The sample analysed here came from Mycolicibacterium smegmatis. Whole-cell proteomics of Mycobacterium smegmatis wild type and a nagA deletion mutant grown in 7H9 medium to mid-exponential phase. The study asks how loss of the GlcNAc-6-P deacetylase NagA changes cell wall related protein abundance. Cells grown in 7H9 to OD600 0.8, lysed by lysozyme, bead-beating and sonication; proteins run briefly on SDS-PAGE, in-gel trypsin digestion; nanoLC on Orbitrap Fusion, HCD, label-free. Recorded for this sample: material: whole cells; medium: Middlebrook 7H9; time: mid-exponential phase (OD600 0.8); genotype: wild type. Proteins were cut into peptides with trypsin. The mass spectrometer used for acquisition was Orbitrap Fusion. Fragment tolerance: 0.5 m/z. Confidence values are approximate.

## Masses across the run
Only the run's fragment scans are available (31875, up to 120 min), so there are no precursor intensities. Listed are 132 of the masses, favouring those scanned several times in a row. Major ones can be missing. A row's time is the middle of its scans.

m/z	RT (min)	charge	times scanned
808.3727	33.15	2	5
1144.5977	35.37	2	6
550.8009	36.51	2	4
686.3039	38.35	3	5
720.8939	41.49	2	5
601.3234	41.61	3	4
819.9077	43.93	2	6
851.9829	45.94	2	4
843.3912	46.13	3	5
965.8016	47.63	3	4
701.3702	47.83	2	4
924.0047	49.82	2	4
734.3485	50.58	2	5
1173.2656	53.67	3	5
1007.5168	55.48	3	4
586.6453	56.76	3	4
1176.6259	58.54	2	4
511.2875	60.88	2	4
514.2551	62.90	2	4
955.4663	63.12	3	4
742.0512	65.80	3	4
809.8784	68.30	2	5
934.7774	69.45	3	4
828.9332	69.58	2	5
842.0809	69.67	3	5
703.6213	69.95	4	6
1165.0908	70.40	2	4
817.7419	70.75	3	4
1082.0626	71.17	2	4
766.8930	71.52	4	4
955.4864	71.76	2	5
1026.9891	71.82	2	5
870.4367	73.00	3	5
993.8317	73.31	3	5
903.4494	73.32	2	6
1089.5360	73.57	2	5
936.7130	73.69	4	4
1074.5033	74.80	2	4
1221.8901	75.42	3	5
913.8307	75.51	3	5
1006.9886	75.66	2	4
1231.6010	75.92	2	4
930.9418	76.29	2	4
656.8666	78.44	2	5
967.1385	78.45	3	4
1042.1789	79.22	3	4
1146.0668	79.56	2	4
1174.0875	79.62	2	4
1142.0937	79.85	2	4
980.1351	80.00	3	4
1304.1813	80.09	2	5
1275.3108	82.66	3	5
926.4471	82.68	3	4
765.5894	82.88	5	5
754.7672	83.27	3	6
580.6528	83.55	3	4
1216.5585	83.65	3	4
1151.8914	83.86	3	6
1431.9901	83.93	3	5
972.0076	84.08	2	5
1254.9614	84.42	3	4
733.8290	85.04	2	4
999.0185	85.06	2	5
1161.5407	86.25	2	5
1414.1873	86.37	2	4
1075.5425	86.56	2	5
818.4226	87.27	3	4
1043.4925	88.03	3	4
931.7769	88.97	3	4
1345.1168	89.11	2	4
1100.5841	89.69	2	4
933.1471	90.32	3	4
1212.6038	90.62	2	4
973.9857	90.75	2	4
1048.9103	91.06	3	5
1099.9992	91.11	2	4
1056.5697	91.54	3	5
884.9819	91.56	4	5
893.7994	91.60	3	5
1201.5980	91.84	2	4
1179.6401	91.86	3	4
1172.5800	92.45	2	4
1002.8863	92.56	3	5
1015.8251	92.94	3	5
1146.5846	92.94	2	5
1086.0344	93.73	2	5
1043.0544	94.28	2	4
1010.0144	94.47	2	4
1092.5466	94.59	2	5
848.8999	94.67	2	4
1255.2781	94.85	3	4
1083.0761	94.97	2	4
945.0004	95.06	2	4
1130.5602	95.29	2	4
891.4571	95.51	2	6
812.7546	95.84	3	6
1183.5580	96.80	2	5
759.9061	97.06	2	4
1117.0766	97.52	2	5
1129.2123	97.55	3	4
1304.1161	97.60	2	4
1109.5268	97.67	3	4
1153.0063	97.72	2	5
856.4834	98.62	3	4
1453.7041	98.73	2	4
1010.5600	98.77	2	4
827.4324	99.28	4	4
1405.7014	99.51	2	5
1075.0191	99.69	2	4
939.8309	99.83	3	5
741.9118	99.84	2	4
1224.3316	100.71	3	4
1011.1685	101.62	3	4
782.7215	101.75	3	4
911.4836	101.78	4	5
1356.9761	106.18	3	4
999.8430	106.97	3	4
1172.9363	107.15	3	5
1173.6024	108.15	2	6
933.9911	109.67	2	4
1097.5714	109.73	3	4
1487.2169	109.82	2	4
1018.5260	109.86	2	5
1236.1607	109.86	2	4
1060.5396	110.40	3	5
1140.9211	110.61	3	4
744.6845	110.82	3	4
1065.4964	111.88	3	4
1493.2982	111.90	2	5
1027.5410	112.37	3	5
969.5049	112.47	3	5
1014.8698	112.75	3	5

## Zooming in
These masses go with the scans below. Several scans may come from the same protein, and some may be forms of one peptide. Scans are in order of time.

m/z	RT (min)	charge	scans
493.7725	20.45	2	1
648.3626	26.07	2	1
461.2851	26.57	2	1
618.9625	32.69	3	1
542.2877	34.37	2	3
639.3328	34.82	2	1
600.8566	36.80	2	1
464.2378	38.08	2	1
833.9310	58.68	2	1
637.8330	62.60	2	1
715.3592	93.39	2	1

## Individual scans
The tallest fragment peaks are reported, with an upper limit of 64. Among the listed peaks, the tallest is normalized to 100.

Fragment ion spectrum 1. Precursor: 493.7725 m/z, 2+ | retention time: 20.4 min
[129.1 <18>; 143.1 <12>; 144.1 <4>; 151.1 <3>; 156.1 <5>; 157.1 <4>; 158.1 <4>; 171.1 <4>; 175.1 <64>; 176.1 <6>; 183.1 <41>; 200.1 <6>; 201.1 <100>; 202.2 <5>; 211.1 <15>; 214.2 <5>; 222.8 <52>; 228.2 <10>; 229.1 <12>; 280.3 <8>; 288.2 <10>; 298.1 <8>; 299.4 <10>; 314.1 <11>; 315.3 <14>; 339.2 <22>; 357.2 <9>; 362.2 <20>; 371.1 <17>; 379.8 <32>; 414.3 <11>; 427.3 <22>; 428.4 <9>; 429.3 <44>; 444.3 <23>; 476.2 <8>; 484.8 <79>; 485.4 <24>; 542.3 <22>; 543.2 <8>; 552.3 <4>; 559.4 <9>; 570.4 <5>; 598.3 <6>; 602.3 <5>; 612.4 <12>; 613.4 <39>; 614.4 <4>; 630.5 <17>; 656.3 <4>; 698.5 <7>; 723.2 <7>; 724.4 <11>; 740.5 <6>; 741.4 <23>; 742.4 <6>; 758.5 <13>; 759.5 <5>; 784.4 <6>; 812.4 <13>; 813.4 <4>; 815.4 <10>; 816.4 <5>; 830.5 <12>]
ID: EVQADIRR
Probability: 99%
Source protein: Small ribosomal subunit protein uS13 (rpsM, A0QSL5)
Interpreted peaks:
[129.1 <18> ?; 143.1 <12> ?; 144.1 <4> ?; 151.1 <3> ?; 156.1 <5> ?; 157.1 <4> ?; 158.1 <4> ?; 171.1 <4> ?; 175.1 <64> y1; 176.1 <6> ?; 183.1 <41> ?; 200.1 <6> ?; 201.1 <100> a2; 202.2 <5> ?; 211.1 <15> b2-H2O; 214.2 <5> ?; 222.8 <52> ?; 228.2 <10> ?; 229.1 <12> b2; 280.3 <8> y4++; 288.2 <10> ?; 298.1 <8> ?; 299.4 <10> ?; 314.1 <11> ?; 315.3 <14> ?; 339.2 <22> b3-H2O; 357.2 <9> b3; 362.2 <20> ?; 371.1 <17> ?; 379.8 <32> y6++; 414.3 <11> ?; 427.3 <22> y3-NH3; 428.4 <9> y3-NH3 isotope; 429.3 <44> y7++; 444.3 <23> y3; 476.2 <8> ?; 484.8 <79> p-H2O++; 485.4 <24> ?; 542.3 <22> y4-NH3; 543.2 <8> ?; 552.3 <4> ?; 559.4 <9> y4; 570.4 <5> ?; 598.3 <6> ?; 602.3 <5> ?; 612.4 <12> y5-H2O; 613.4 <39> ?; 614.4 <4> ?; 630.5 <17> y5; 656.3 <4> b6; 698.5 <7> ?; 723.2 <7> ?; 724.4 <11> ?; 740.5 <6> y6-H2O; 741.4 <23> y6-NH3; 742.4 <6> y6-NH3 isotope; 758.5 <13> y6; 759.5 <5> y6 isotope; 784.4 <6> a7; 812.4 <13> b7; 813.4 <4> b7 isotope; 815.4 <10> ?; 816.4 <5> ?; 830.5 <12> ?]

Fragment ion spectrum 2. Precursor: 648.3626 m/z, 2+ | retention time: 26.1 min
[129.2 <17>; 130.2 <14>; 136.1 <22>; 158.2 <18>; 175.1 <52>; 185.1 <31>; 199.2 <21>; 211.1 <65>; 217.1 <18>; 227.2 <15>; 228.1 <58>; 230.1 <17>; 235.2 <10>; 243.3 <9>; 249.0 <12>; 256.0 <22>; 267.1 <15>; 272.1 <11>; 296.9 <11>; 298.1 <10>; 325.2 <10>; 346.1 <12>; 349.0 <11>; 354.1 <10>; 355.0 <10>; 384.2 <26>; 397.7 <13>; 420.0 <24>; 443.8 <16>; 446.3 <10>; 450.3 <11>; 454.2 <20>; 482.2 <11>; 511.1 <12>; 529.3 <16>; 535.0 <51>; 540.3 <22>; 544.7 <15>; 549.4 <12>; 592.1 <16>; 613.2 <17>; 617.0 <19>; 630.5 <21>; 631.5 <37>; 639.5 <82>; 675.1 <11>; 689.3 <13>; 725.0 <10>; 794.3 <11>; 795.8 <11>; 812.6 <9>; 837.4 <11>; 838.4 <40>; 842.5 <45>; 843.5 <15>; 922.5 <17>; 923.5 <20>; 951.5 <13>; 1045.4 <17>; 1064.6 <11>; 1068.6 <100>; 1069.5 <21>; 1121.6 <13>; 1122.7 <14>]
ID: ARPEGANAAIIGR
Probability: 99%
Source protein: Hydrogenase expression/formation protein HypE (MSMEI_2219, I7G7Q3)
Interpreted peaks:
[129.2 <17> ?; 130.2 <14> ?; 136.1 <22> ?; 158.2 <18> ?; 175.1 <52> y1; 185.1 <31> ?; 199.2 <21> ?; 211.1 <65> b2-NH3; 217.1 <18> ?; 227.2 <15> ?; 228.1 <58> b2; 230.1 <17> ?; 235.2 <10> ?; 243.3 <9> ?; 249.0 <12> ?; 256.0 <22> ?; 267.1 <15> ?; 272.1 <11> ?; 296.9 <11> ?; 298.1 <10> ?; 325.2 <10> b3; 346.1 <12> ?; 349.0 <11> ?; 354.1 <10> ?; 355.0 <10> ?; 384.2 <26> ?; 397.7 <13> ?; 420.0 <24> ?; 443.8 <16> ?; 446.3 <10> ?; 450.3 <11> ?; 454.2 <20> b4; 482.2 <11> ?; 511.1 <12> b5; 529.3 <16> y5; 535.0 <51> y11++; 540.3 <22> ?; 544.7 <15> ?; 549.4 <12> ?; 592.1 <16> ?; 613.2 <17> ?; 617.0 <19> ?; 630.5 <21> ?; 631.5 <37> ?; 639.5 <82> p-H2O++; 675.1 <11> ?; 689.3 <13> ?; 725.0 <10> ?; 794.3 <11> ?; 795.8 <11> ?; 812.6 <9> ?; 837.4 <11> ?; 838.4 <40> b9; 842.5 <45> y9; 843.5 <15> y9 isotope; 922.5 <17> ?; 923.5 <20> a10; 951.5 <13> b10; 1045.4 <17> ?; 1064.6 <11> b11; 1068.6 <100> y11; 1069.5 <21> y11 isotope; 1121.6 <13> b12; 1122.7 <14> ?]

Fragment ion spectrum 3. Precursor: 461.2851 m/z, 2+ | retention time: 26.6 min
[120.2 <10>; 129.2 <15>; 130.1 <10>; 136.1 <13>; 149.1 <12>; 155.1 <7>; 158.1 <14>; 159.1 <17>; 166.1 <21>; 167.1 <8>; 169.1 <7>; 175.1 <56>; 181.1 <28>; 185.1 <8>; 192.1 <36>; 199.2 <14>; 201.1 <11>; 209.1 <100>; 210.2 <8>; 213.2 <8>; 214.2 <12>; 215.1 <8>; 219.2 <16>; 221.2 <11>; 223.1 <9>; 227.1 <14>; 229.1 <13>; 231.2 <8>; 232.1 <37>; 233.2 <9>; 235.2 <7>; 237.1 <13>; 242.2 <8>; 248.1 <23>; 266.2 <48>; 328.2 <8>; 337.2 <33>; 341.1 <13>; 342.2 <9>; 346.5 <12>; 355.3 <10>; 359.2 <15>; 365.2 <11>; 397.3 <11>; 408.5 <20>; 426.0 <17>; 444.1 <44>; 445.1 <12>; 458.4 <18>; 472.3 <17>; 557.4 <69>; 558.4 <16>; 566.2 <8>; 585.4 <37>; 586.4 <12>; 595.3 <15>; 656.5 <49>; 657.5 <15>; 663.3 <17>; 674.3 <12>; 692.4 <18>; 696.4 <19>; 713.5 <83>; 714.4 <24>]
ID: AHQILLAR
Probability: 99%
Source protein: Transcriptional regulator, MarR family protein (MSMEG_1492, A0QSI6)
Interpreted peaks:
[120.2 <10> ?; 129.2 <15> ?; 130.1 <10> ?; 136.1 <13> ?; 149.1 <12> ?; 155.1 <7> ?; 158.1 <14> y1-NH3; 159.1 <17> ?; 166.1 <21> ?; 167.1 <8> ?; 169.1 <7> ?; 175.1 <56> y1; 181.1 <28> a2; 185.1 <8> ?; 192.1 <36> ?; 199.2 <14> ?; 201.1 <11> ?; 209.1 <100> b2; 210.2 <8> ?; 213.2 <8> ?; 214.2 <12> ?; 215.1 <8> ?; 219.2 <16> ?; 221.2 <11> ?; 223.1 <9> ?; 227.1 <14> ?; 229.1 <13> y2-NH3; 231.2 <8> ?; 232.1 <37> ?; 233.2 <9> ?; 235.2 <7> ?; 237.1 <13> ?; 242.2 <8> ?; 248.1 <23> ?; 266.2 <48> ?; 328.2 <8> ?; 337.2 <33> b3; 341.1 <13> ?; 342.2 <9> ?; 346.5 <12> ?; 355.3 <10> ?; 359.2 <15> y3; 365.2 <11> ?; 397.3 <11> ?; 408.5 <20> ?; 426.0 <17> y7++; 444.1 <44> ?; 445.1 <12> ?; 458.4 <18> ?; 472.3 <17> y4; 557.4 <69> ?; 558.4 <16> ?; 566.2 <8> ?; 585.4 <37> y5; 586.4 <12> y5 isotope; 595.3 <15> ?; 656.5 <49> ?; 657.5 <15> ?; 663.3 <17> ?; 674.3 <12> ?; 692.4 <18> ?; 696.4 <19> y6-NH3; 713.5 <83> y6; 714.4 <24> y6 isotope]

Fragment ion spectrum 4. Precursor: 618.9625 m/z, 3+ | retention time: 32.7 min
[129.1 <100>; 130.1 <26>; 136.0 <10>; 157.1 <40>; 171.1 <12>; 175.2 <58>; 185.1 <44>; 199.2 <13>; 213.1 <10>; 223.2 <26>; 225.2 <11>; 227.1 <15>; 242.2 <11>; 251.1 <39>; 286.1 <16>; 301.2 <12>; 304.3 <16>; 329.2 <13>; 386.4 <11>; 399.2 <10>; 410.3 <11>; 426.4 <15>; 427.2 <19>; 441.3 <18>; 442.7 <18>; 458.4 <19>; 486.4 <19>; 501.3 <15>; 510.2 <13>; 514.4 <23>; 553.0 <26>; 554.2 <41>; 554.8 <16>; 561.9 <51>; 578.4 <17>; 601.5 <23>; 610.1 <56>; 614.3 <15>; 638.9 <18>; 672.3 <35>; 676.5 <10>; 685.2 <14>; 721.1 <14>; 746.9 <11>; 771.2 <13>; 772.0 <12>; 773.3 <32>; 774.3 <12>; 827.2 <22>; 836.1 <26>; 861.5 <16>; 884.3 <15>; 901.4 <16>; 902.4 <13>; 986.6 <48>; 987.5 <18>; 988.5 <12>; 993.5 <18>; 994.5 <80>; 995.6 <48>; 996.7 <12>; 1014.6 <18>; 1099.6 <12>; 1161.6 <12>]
ID: SPETAAHFLQTSASHDR
Probability: 99%
Source protein: Cyclopentanol dehydrogenase (MSMEG_2477, A0QV78)
Interpreted peaks:
[129.1 <100> ?; 130.1 <26> ?; 136.0 <10> ?; 157.1 <40> a2 or y1-H2O; 171.1 <12> ?; 175.2 <58> y1; 185.1 <44> b2; 199.2 <13> ?; 213.1 <10> ?; 223.2 <26> ?; 225.2 <11> ?; 227.1 <15> ?; 242.2 <11> ?; 251.1 <39> ?; 286.1 <16> ?; 301.2 <12> ?; 304.3 <16> ?; 329.2 <13> ?; 386.4 <11> ?; 399.2 <10> ?; 410.3 <11> y3-NH3; 426.4 <15> ?; 427.2 <19> y3; 441.3 <18> ?; 442.7 <18> ?; 458.4 <19> ?; 486.4 <19> b5; 501.3 <15> ?; 510.2 <13> ?; 514.4 <23> y4; 553.0 <26> ?; 554.2 <41> ?; 554.8 <16> ?; 561.9 <51> ?; 578.4 <17> ?; 601.5 <23> ?; 610.1 <56> ?; 614.3 <15> ?; 638.9 <18> ?; 672.3 <35> y6; 676.5 <10> y12-H2O++ or b7-H2O; 685.2 <14> ?; 721.1 <14> y13++; 746.9 <11> ?; 771.2 <13> ?; 772.0 <12> ?; 773.3 <32> y7; 774.3 <12> y7 isotope; 827.2 <22> ?; 836.1 <26> y15++; 861.5 <16> ?; 884.3 <15> ?; 901.4 <16> y8; 902.4 <13> ?; 986.6 <48> ?; 987.5 <18> ?; 988.5 <12> ?; 993.5 <18> ?; 994.5 <80> ?; 995.6 <48> ?; 996.7 <12> ?; 1014.6 <18> y9; 1099.6 <12> ?; 1161.6 <12> y10]

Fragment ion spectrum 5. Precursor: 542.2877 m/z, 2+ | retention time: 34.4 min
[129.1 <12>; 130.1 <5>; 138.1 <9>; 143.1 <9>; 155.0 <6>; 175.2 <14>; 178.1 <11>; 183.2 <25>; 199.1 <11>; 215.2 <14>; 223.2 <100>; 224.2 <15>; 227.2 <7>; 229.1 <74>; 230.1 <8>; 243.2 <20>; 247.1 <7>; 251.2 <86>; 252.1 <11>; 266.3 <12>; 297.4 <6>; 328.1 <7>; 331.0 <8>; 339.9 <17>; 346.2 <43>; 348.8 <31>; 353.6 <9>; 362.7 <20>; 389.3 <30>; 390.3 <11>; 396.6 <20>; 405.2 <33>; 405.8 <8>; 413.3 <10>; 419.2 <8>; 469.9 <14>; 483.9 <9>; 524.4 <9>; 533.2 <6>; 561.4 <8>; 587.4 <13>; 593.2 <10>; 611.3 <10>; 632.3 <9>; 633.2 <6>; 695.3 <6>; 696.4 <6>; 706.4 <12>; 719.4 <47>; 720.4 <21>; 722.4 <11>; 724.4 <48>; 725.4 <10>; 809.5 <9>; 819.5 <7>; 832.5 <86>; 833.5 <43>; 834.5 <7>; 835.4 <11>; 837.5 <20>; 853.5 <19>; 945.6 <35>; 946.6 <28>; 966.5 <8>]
ID: HKESELLEV
Probability: 99%
Source protein: Ribosome-recycling factor (frr, A0QVE0)
Interpreted peaks:
[129.1 <12> ?; 130.1 <5> ?; 138.1 <9> ?; 143.1 <9> ?; 155.0 <6> ?; 175.2 <14> ?; 178.1 <11> ?; 183.2 <25> ?; 199.1 <11> ?; 215.2 <14> ?; 223.2 <100> ?; 224.2 <15> ?; 227.2 <7> ?; 229.1 <74> ?; 230.1 <8> ?; 243.2 <20> ?; 247.1 <7> y2; 251.2 <86> ?; 252.1 <11> ?; 266.3 <12> b2; 297.4 <6> ?; 328.1 <7> ?; 331.0 <8> ?; 339.9 <17> ?; 346.2 <43> ?; 348.8 <31> ?; 353.6 <9> ?; 362.7 <20> ?; 389.3 <30> ?; 390.3 <11> ?; 396.6 <20> ?; 405.2 <33> ?; 405.8 <8> ?; 413.3 <10> ?; 419.2 <8> ?; 469.9 <14> ?; 483.9 <9> ?; 524.4 <9> ?; 533.2 <6> p-H2O++; 561.4 <8> ?; 587.4 <13> ?; 593.2 <10> b5-H2O; 611.3 <10> b5; 632.3 <9> ?; 633.2 <6> ?; 695.3 <6> ?; 696.4 <6> a6; 706.4 <12> b6-H2O; 719.4 <47> ?; 720.4 <21> ?; 722.4 <11> ?; 724.4 <48> b6; 725.4 <10> b6 isotope; 809.5 <9> ?; 819.5 <7> b7-H2O; 832.5 <86> ?; 833.5 <43> ?; 834.5 <7> ?; 835.4 <11> ?; 837.5 <20> b7; 853.5 <19> ?; 945.6 <35> ?; 946.6 <28> ?; 966.5 <8> b8]

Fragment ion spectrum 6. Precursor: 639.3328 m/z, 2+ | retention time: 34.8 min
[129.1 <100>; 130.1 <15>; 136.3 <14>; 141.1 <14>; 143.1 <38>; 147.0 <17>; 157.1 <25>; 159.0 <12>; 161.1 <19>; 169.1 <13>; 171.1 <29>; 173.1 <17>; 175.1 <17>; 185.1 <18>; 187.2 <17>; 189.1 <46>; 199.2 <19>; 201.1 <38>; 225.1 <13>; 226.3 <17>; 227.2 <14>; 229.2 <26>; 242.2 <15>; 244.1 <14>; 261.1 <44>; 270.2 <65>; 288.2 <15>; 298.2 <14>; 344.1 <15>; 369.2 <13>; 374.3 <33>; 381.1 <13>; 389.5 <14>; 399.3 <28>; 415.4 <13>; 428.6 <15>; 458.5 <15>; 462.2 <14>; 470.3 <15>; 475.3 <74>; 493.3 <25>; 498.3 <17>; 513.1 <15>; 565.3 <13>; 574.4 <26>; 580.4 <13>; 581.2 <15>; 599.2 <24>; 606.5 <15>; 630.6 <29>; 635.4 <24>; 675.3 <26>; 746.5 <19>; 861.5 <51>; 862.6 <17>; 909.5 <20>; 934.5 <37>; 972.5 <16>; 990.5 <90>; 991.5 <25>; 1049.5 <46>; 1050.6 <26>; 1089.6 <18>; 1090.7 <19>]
ID: STVEDATVTLNK
Probability: 99%
Source protein: Transcriptional regulator, MarR family protein (MSMEG_1492, A0QSI6)
Interpreted peaks:
[129.1 <100> y1-H2O; 130.1 <15> ?; 136.3 <14> ?; 141.1 <14> ?; 143.1 <38> ?; 147.0 <17> y1; 157.1 <25> ?; 159.0 <12> ?; 161.1 <19> a2; 169.1 <13> ?; 171.1 <29> b2-H2O; 173.1 <17> ?; 175.1 <17> ?; 185.1 <18> ?; 187.2 <17> ?; 189.1 <46> b2; 199.2 <19> ?; 201.1 <38> ?; 225.1 <13> ?; 226.3 <17> ?; 227.2 <14> ?; 229.2 <26> ?; 242.2 <15> ?; 244.1 <14> y2-NH3; 261.1 <44> y2; 270.2 <65> b3-H2O; 288.2 <15> b3; 298.2 <14> ?; 344.1 <15> ?; 369.2 <13> ?; 374.3 <33> y3; 381.1 <13> ?; 389.5 <14> ?; 399.3 <28> b4-H2O; 415.4 <13> ?; 428.6 <15> ?; 458.5 <15> ?; 462.2 <14> ?; 470.3 <15> ?; 475.3 <74> y4; 493.3 <25> ?; 498.3 <17> ?; 513.1 <15> ?; 565.3 <13> ?; 574.4 <26> y5; 580.4 <13> ?; 581.2 <15> ?; 599.2 <24> ?; 606.5 <15> ?; 630.6 <29> p-H2O++; 635.4 <24> ?; 675.3 <26> y6; 746.5 <19> y7; 861.5 <51> y8; 862.6 <17> y8 isotope; 909.5 <20> ?; 934.5 <37> ?; 972.5 <16> ?; 990.5 <90> y9; 991.5 <25> y9 isotope; 1049.5 <46> ?; 1050.6 <26> ?; 1089.6 <18> y10; 1090.7 <19> ?]

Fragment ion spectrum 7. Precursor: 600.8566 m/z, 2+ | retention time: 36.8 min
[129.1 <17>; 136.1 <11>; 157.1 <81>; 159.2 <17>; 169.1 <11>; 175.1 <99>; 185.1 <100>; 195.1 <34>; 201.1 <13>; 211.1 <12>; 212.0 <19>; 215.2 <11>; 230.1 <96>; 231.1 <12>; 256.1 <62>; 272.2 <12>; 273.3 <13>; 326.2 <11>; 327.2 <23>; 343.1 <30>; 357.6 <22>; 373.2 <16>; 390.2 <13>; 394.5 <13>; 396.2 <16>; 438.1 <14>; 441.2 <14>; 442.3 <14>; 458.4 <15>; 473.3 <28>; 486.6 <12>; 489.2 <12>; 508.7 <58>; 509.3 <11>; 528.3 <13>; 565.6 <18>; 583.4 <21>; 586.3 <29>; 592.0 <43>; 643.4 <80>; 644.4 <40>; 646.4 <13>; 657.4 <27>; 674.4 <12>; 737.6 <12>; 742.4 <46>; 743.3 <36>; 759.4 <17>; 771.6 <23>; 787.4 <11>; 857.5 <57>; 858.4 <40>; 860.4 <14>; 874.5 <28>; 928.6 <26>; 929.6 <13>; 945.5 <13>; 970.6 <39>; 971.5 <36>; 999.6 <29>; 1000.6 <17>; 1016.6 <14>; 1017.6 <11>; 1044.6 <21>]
ID: ALAASIETLRR
Probability: 99%
Source protein: Transcriptional regulator, MarR family protein (MSMEG_1492, A0QSI6)
Interpreted peaks:
[129.1 <17> ?; 136.1 <11> ?; 157.1 <81> a2; 159.2 <17> ?; 169.1 <11> ?; 175.1 <99> y1; 185.1 <100> b2; 195.1 <34> ?; 201.1 <13> ?; 211.1 <12> ?; 212.0 <19> ?; 215.2 <11> ?; 230.1 <96> ?; 231.1 <12> ?; 256.1 <62> b3; 272.2 <12> ?; 273.3 <13> ?; 326.2 <11> ?; 327.2 <23> b4; 343.1 <30> ?; 357.6 <22> ?; 373.2 <16> ?; 390.2 <13> ?; 394.5 <13> ?; 396.2 <16> b5-H2O; 438.1 <14> ?; 441.2 <14> ?; 442.3 <14> ?; 458.4 <15> ?; 473.3 <28> y8++; 486.6 <12> ?; 489.2 <12> ?; 508.7 <58> y9++; 509.3 <11> b6-H2O; 528.3 <13> y4-NH3; 565.6 <18> y10++; 583.4 <21> ?; 586.3 <29> ?; 592.0 <43> p-H2O++; 643.4 <80> ?; 644.4 <40> ?; 646.4 <13> ?; 657.4 <27> y5-NH3; 674.4 <12> y5; 737.6 <12> ?; 742.4 <46> ?; 743.3 <36> ?; 759.4 <17> ?; 771.6 <23> ?; 787.4 <11> y6; 857.5 <57> ?; 858.4 <40> ?; 860.4 <14> ?; 874.5 <28> y7; 928.6 <26> ?; 929.6 <13> ?; 945.5 <13> y8; 970.6 <39> ?; 971.5 <36> ?; 999.6 <29> ?; 1000.6 <17> ?; 1016.6 <14> y9; 1017.6 <11> y9 isotope; 1044.6 <21> ?]

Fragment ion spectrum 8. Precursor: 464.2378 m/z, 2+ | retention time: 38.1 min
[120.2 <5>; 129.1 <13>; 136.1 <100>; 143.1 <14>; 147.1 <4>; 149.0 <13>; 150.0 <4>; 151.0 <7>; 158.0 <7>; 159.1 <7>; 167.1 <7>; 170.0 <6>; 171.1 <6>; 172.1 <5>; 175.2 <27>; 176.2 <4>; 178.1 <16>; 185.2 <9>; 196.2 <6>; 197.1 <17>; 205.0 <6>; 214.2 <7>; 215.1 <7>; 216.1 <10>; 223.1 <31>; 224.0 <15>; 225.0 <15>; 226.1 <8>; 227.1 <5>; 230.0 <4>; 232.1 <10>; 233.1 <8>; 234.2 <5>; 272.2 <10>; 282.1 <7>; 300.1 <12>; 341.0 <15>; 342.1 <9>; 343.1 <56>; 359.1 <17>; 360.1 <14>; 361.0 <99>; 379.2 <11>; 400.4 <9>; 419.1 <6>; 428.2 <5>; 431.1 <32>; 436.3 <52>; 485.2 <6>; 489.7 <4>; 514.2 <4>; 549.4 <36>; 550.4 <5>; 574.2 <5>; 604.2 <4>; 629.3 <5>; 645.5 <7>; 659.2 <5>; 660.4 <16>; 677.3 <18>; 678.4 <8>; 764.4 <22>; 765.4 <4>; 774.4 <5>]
ID: YSQLGFGR
Probability: 99%
Source protein: Deferrochelatase (MSMEI_5271, I7GFA7)
Interpreted peaks:
[120.2 <5> imm. F; 129.1 <13> ?; 136.1 <100> ?; 143.1 <14> ?; 147.1 <4> ?; 149.0 <13> ?; 150.0 <4> ?; 151.0 <7> ?; 158.0 <7> ?; 159.1 <7> ?; 167.1 <7> ?; 170.0 <6> ?; 171.1 <6> ?; 172.1 <5> ?; 175.2 <27> y1; 176.2 <4> ?; 178.1 <16> ?; 185.2 <9> ?; 196.2 <6> ?; 197.1 <17> ?; 205.0 <6> ?; 214.2 <7> y2-H2O; 215.1 <7> y2-NH3; 216.1 <10> ?; 223.1 <31> a2; 224.0 <15> ?; 225.0 <15> ?; 226.1 <8> ?; 227.1 <5> ?; 230.0 <4> ?; 232.1 <10> y2; 233.1 <8> ?; 234.2 <5> ?; 272.2 <10> ?; 282.1 <7> ?; 300.1 <12> ?; 341.0 <15> ?; 342.1 <9> ?; 343.1 <56> ?; 359.1 <17> ?; 360.1 <14> ?; 361.0 <99> ?; 379.2 <11> b3 or y3; 400.4 <9> ?; 419.1 <6> ?; 428.2 <5> ?; 431.1 <32> ?; 436.3 <52> y4; 485.2 <6> ?; 489.7 <4> ?; 514.2 <4> ?; 549.4 <36> y5; 550.4 <5> y5 isotope; 574.2 <5> ?; 604.2 <4> ?; 629.3 <5> ?; 645.5 <7> ?; 659.2 <5> ?; 660.4 <16> y6-NH3; 677.3 <18> y6; 678.4 <8> y6 isotope; 764.4 <22> y7; 765.4 <4> y7 isotope; 774.4 <5> ?]

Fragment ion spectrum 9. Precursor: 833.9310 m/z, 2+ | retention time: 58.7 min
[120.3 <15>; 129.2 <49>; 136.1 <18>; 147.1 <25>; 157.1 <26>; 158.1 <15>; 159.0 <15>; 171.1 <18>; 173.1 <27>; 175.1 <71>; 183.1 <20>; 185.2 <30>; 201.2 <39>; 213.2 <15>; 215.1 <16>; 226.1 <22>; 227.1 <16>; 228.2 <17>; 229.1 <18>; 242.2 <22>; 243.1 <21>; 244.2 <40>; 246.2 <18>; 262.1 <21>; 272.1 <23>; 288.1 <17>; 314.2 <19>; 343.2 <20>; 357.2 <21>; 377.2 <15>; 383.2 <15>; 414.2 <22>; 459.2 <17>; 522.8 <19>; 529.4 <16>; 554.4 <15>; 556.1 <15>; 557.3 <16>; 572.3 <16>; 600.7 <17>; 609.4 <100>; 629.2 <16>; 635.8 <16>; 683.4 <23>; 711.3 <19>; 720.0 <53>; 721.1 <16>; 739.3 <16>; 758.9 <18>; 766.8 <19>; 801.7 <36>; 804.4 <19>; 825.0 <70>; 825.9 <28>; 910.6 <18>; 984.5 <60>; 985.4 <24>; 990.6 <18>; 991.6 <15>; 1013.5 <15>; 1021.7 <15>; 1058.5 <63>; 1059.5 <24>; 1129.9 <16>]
ID: VENALRPYDLSFSR
Probability: 99%
Source protein: Transcriptional regulator, MarR family protein (MSMEG_1492, A0QSI6)
Interpreted peaks:
[120.3 <15> ?; 129.2 <49> ?; 136.1 <18> imm. Y; 147.1 <25> ?; 157.1 <26> y1-H2O; 158.1 <15> ?; 159.0 <15> ?; 171.1 <18> ?; 173.1 <27> ?; 175.1 <71> y1; 183.1 <20> ?; 185.2 <30> ?; 201.2 <39> a2; 213.2 <15> ?; 215.1 <16> ?; 226.1 <22> ?; 227.1 <16> ?; 228.2 <17> ?; 229.1 <18> b2; 242.2 <22> ?; 243.1 <21> ?; 244.2 <40> y2-H2O; 246.2 <18> ?; 262.1 <21> y2; 272.1 <23> ?; 288.1 <17> ?; 314.2 <19> ?; 343.2 <20> b3; 357.2 <21> ?; 377.2 <15> ?; 383.2 <15> ?; 414.2 <22> b4; 459.2 <17> ?; 522.8 <19> ?; 529.4 <16> ?; 554.4 <15> ?; 556.1 <15> ?; 557.3 <16> ?; 572.3 <16> ?; 600.7 <17> ?; 609.4 <100> y5; 629.2 <16> ?; 635.8 <16> ?; 683.4 <23> b6; 711.3 <19> ?; 720.0 <53> y12++; 721.1 <16> ?; 739.3 <16> ?; 758.9 <18> ?; 766.8 <19> ?; 801.7 <36> ?; 804.4 <19> ?; 825.0 <70> p-H2O++; 825.9 <28> ?; 910.6 <18> ?; 984.5 <60> y8; 985.4 <24> y8 isotope; 990.6 <18> ?; 991.6 <15> ?; 1013.5 <15> ?; 1021.7 <15> ?; 1058.5 <63> b9; 1059.5 <24> b9 isotope; 1129.9 <16> ?]

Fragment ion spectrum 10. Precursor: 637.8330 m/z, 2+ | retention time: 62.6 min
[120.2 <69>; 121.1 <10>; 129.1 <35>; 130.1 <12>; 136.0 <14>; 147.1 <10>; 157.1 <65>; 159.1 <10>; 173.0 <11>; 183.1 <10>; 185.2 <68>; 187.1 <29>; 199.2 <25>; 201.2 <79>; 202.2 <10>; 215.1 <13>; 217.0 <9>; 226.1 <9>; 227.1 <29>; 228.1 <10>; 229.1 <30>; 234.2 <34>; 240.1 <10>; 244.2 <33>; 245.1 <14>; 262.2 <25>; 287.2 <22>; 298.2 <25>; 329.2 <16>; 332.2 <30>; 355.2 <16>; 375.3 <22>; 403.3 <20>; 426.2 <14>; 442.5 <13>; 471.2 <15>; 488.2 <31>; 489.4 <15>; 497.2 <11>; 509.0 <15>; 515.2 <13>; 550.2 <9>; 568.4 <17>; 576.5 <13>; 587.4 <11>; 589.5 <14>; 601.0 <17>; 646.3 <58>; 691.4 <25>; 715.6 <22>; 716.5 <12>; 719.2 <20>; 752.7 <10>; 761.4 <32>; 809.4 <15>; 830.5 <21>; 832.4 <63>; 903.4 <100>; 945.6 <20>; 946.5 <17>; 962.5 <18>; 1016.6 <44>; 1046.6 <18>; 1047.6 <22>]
ID: DLTDDQVTVLR
Probability: 90%
Source protein: Small ribosomal subunit protein uS13 (rpsM, A0QSL5)
Interpreted peaks:
[120.2 <69> ?; 121.1 <10> ?; 129.1 <35> ?; 130.1 <12> ?; 136.0 <14> ?; 147.1 <10> ?; 157.1 <65> y1-H2O; 159.1 <10> ?; 173.0 <11> ?; 183.1 <10> ?; 185.2 <68> ?; 187.1 <29> ?; 199.2 <25> ?; 201.2 <79> a2; 202.2 <10> ?; 215.1 <13> ?; 217.0 <9> ?; 226.1 <9> ?; 227.1 <29> ?; 228.1 <10> ?; 229.1 <30> b2; 234.2 <34> ?; 240.1 <10> ?; 244.2 <33> ?; 245.1 <14> ?; 262.2 <25> ?; 287.2 <22> ?; 298.2 <25> ?; 329.2 <16> ?; 332.2 <30> ?; 355.2 <16> ?; 375.3 <22> ?; 403.3 <20> ?; 426.2 <14> ?; 442.5 <13> ?; 471.2 <15> y4-NH3; 488.2 <31> y4; 489.4 <15> ?; 497.2 <11> ?; 509.0 <15> ?; 515.2 <13> ?; 550.2 <9> ?; 568.4 <17> ?; 576.5 <13> ?; 587.4 <11> y5; 589.5 <14> ?; 601.0 <17> ?; 646.3 <58> ?; 691.4 <25> ?; 715.6 <22> y6; 716.5 <12> y6 isotope; 719.2 <20> ?; 752.7 <10> ?; 761.4 <32> ?; 809.4 <15> ?; 830.5 <21> y7; 832.4 <63> ?; 903.4 <100> ?; 945.6 <20> y8; 946.5 <17> ?; 962.5 <18> ?; 1016.6 <44> ?; 1046.6 <18> y9; 1047.6 <22> ?]

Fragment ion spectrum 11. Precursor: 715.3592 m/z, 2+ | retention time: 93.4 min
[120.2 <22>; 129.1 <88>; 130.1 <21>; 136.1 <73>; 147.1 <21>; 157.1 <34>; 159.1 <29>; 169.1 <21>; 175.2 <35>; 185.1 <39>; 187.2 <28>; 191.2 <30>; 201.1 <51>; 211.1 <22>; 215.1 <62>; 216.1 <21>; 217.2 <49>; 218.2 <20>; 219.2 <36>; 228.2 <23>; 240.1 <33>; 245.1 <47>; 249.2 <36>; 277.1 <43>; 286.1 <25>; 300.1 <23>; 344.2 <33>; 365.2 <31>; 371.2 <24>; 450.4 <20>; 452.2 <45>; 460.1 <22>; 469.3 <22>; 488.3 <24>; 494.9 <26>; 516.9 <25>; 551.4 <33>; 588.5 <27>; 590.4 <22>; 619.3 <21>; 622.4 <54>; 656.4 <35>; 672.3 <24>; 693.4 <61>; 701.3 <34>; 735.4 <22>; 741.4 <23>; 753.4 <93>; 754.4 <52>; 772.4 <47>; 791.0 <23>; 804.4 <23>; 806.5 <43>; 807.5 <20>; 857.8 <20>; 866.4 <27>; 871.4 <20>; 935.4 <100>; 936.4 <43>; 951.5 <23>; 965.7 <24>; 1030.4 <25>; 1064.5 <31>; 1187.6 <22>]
ID: AFFEELAAVGYGR
Probability: 99%
Source protein: TetR-family protein transcriptional regulator (MSMEG_5340, A0R346)
Interpreted peaks:
[120.2 <22> imm. F; 129.1 <88> ?; 130.1 <21> ?; 136.1 <73> imm. Y; 147.1 <21> ?; 157.1 <34> y1-H2O; 159.1 <29> ?; 169.1 <21> ?; 175.2 <35> y1; 185.1 <39> ?; 187.2 <28> ?; 191.2 <30> a2; 201.1 <51> b2-H2O; 211.1 <22> ?; 215.1 <62> ?; 216.1 <21> ?; 217.2 <49> ?; 218.2 <20> ?; 219.2 <36> b2; 228.2 <23> ?; 240.1 <33> ?; 245.1 <47> ?; 249.2 <36> ?; 277.1 <43> ?; 286.1 <25> ?; 300.1 <23> ?; 344.2 <33> ?; 365.2 <31> ?; 371.2 <24> ?; 450.4 <20> ?; 452.2 <45> y4; 460.1 <22> ?; 469.3 <22> ?; 488.3 <24> ?; 494.9 <26> ?; 516.9 <25> ?; 551.4 <33> y5; 588.5 <27> ?; 590.4 <22> ?; 619.3 <21> ?; 622.4 <54> y6; 656.4 <35> ?; 672.3 <24> ?; 693.4 <61> y7; 701.3 <34> ?; 735.4 <22> ?; 741.4 <23> ?; 753.4 <93> ?; 754.4 <52> ?; 772.4 <47> ?; 791.0 <23> ?; 804.4 <23> ?; 806.5 <43> y8; 807.5 <20> y8 isotope; 857.8 <20> ?; 866.4 <27> ?; 871.4 <20> ?; 935.4 <100> y9; 936.4 <43> y9 isotope; 951.5 <23> ?; 965.7 <24> ?; 1030.4 <25> ?; 1064.5 <31> y10; 1187.6 <22> ?]

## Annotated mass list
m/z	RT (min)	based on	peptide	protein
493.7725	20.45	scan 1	EVQADIRR	rpsM
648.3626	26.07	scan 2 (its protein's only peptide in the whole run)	ARPEGANAAIIGR	Hydrogenase expression/formation protein HypE (I7G7Q3) (rests on one peptide)
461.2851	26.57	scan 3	AHQILLAR	Transcriptional regulator, MarR family protein (A0QSI6)
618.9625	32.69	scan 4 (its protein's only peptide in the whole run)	SPETAAHFLQTSASHDR	Cyclopentanol dehydrogenase (A0QV78) (rests on one peptide)
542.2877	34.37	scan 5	HKESELLEV	frr
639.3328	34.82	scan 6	STVEDATVTLNK	Transcriptional regulator, MarR family protein (A0QSI6)
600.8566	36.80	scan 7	ALAASIETLRR	Transcriptional regulator, MarR family protein (A0QSI6)
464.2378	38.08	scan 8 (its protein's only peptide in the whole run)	YSQLGFGR	Deferrochelatase (I7GFA7) (rests on one peptide)
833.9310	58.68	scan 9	VENALRPYDLSFSR	Transcriptional regulator, MarR family protein (A0QSI6)
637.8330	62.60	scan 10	DLTDDQVTVLR	rpsM
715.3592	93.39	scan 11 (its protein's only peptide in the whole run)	AFFEELAAVGYGR	TetR-family protein transcriptional regulator (A0R346) (rests on one peptide)

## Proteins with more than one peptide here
- Scans 1 and 10: 2 peptides of Small ribosomal subunit protein uS13 (rpsM, A0QSL5). These scans cover residues 47-57 and 73-80 of its 124 residues.
- Scans 3, 6, 7 and 9: 4 peptides of Transcriptional regulator, MarR family protein (MSMEG_1492, A0QSI6). These scans cover residues 45-66, 132-143 and 158-168 of its 173 residues.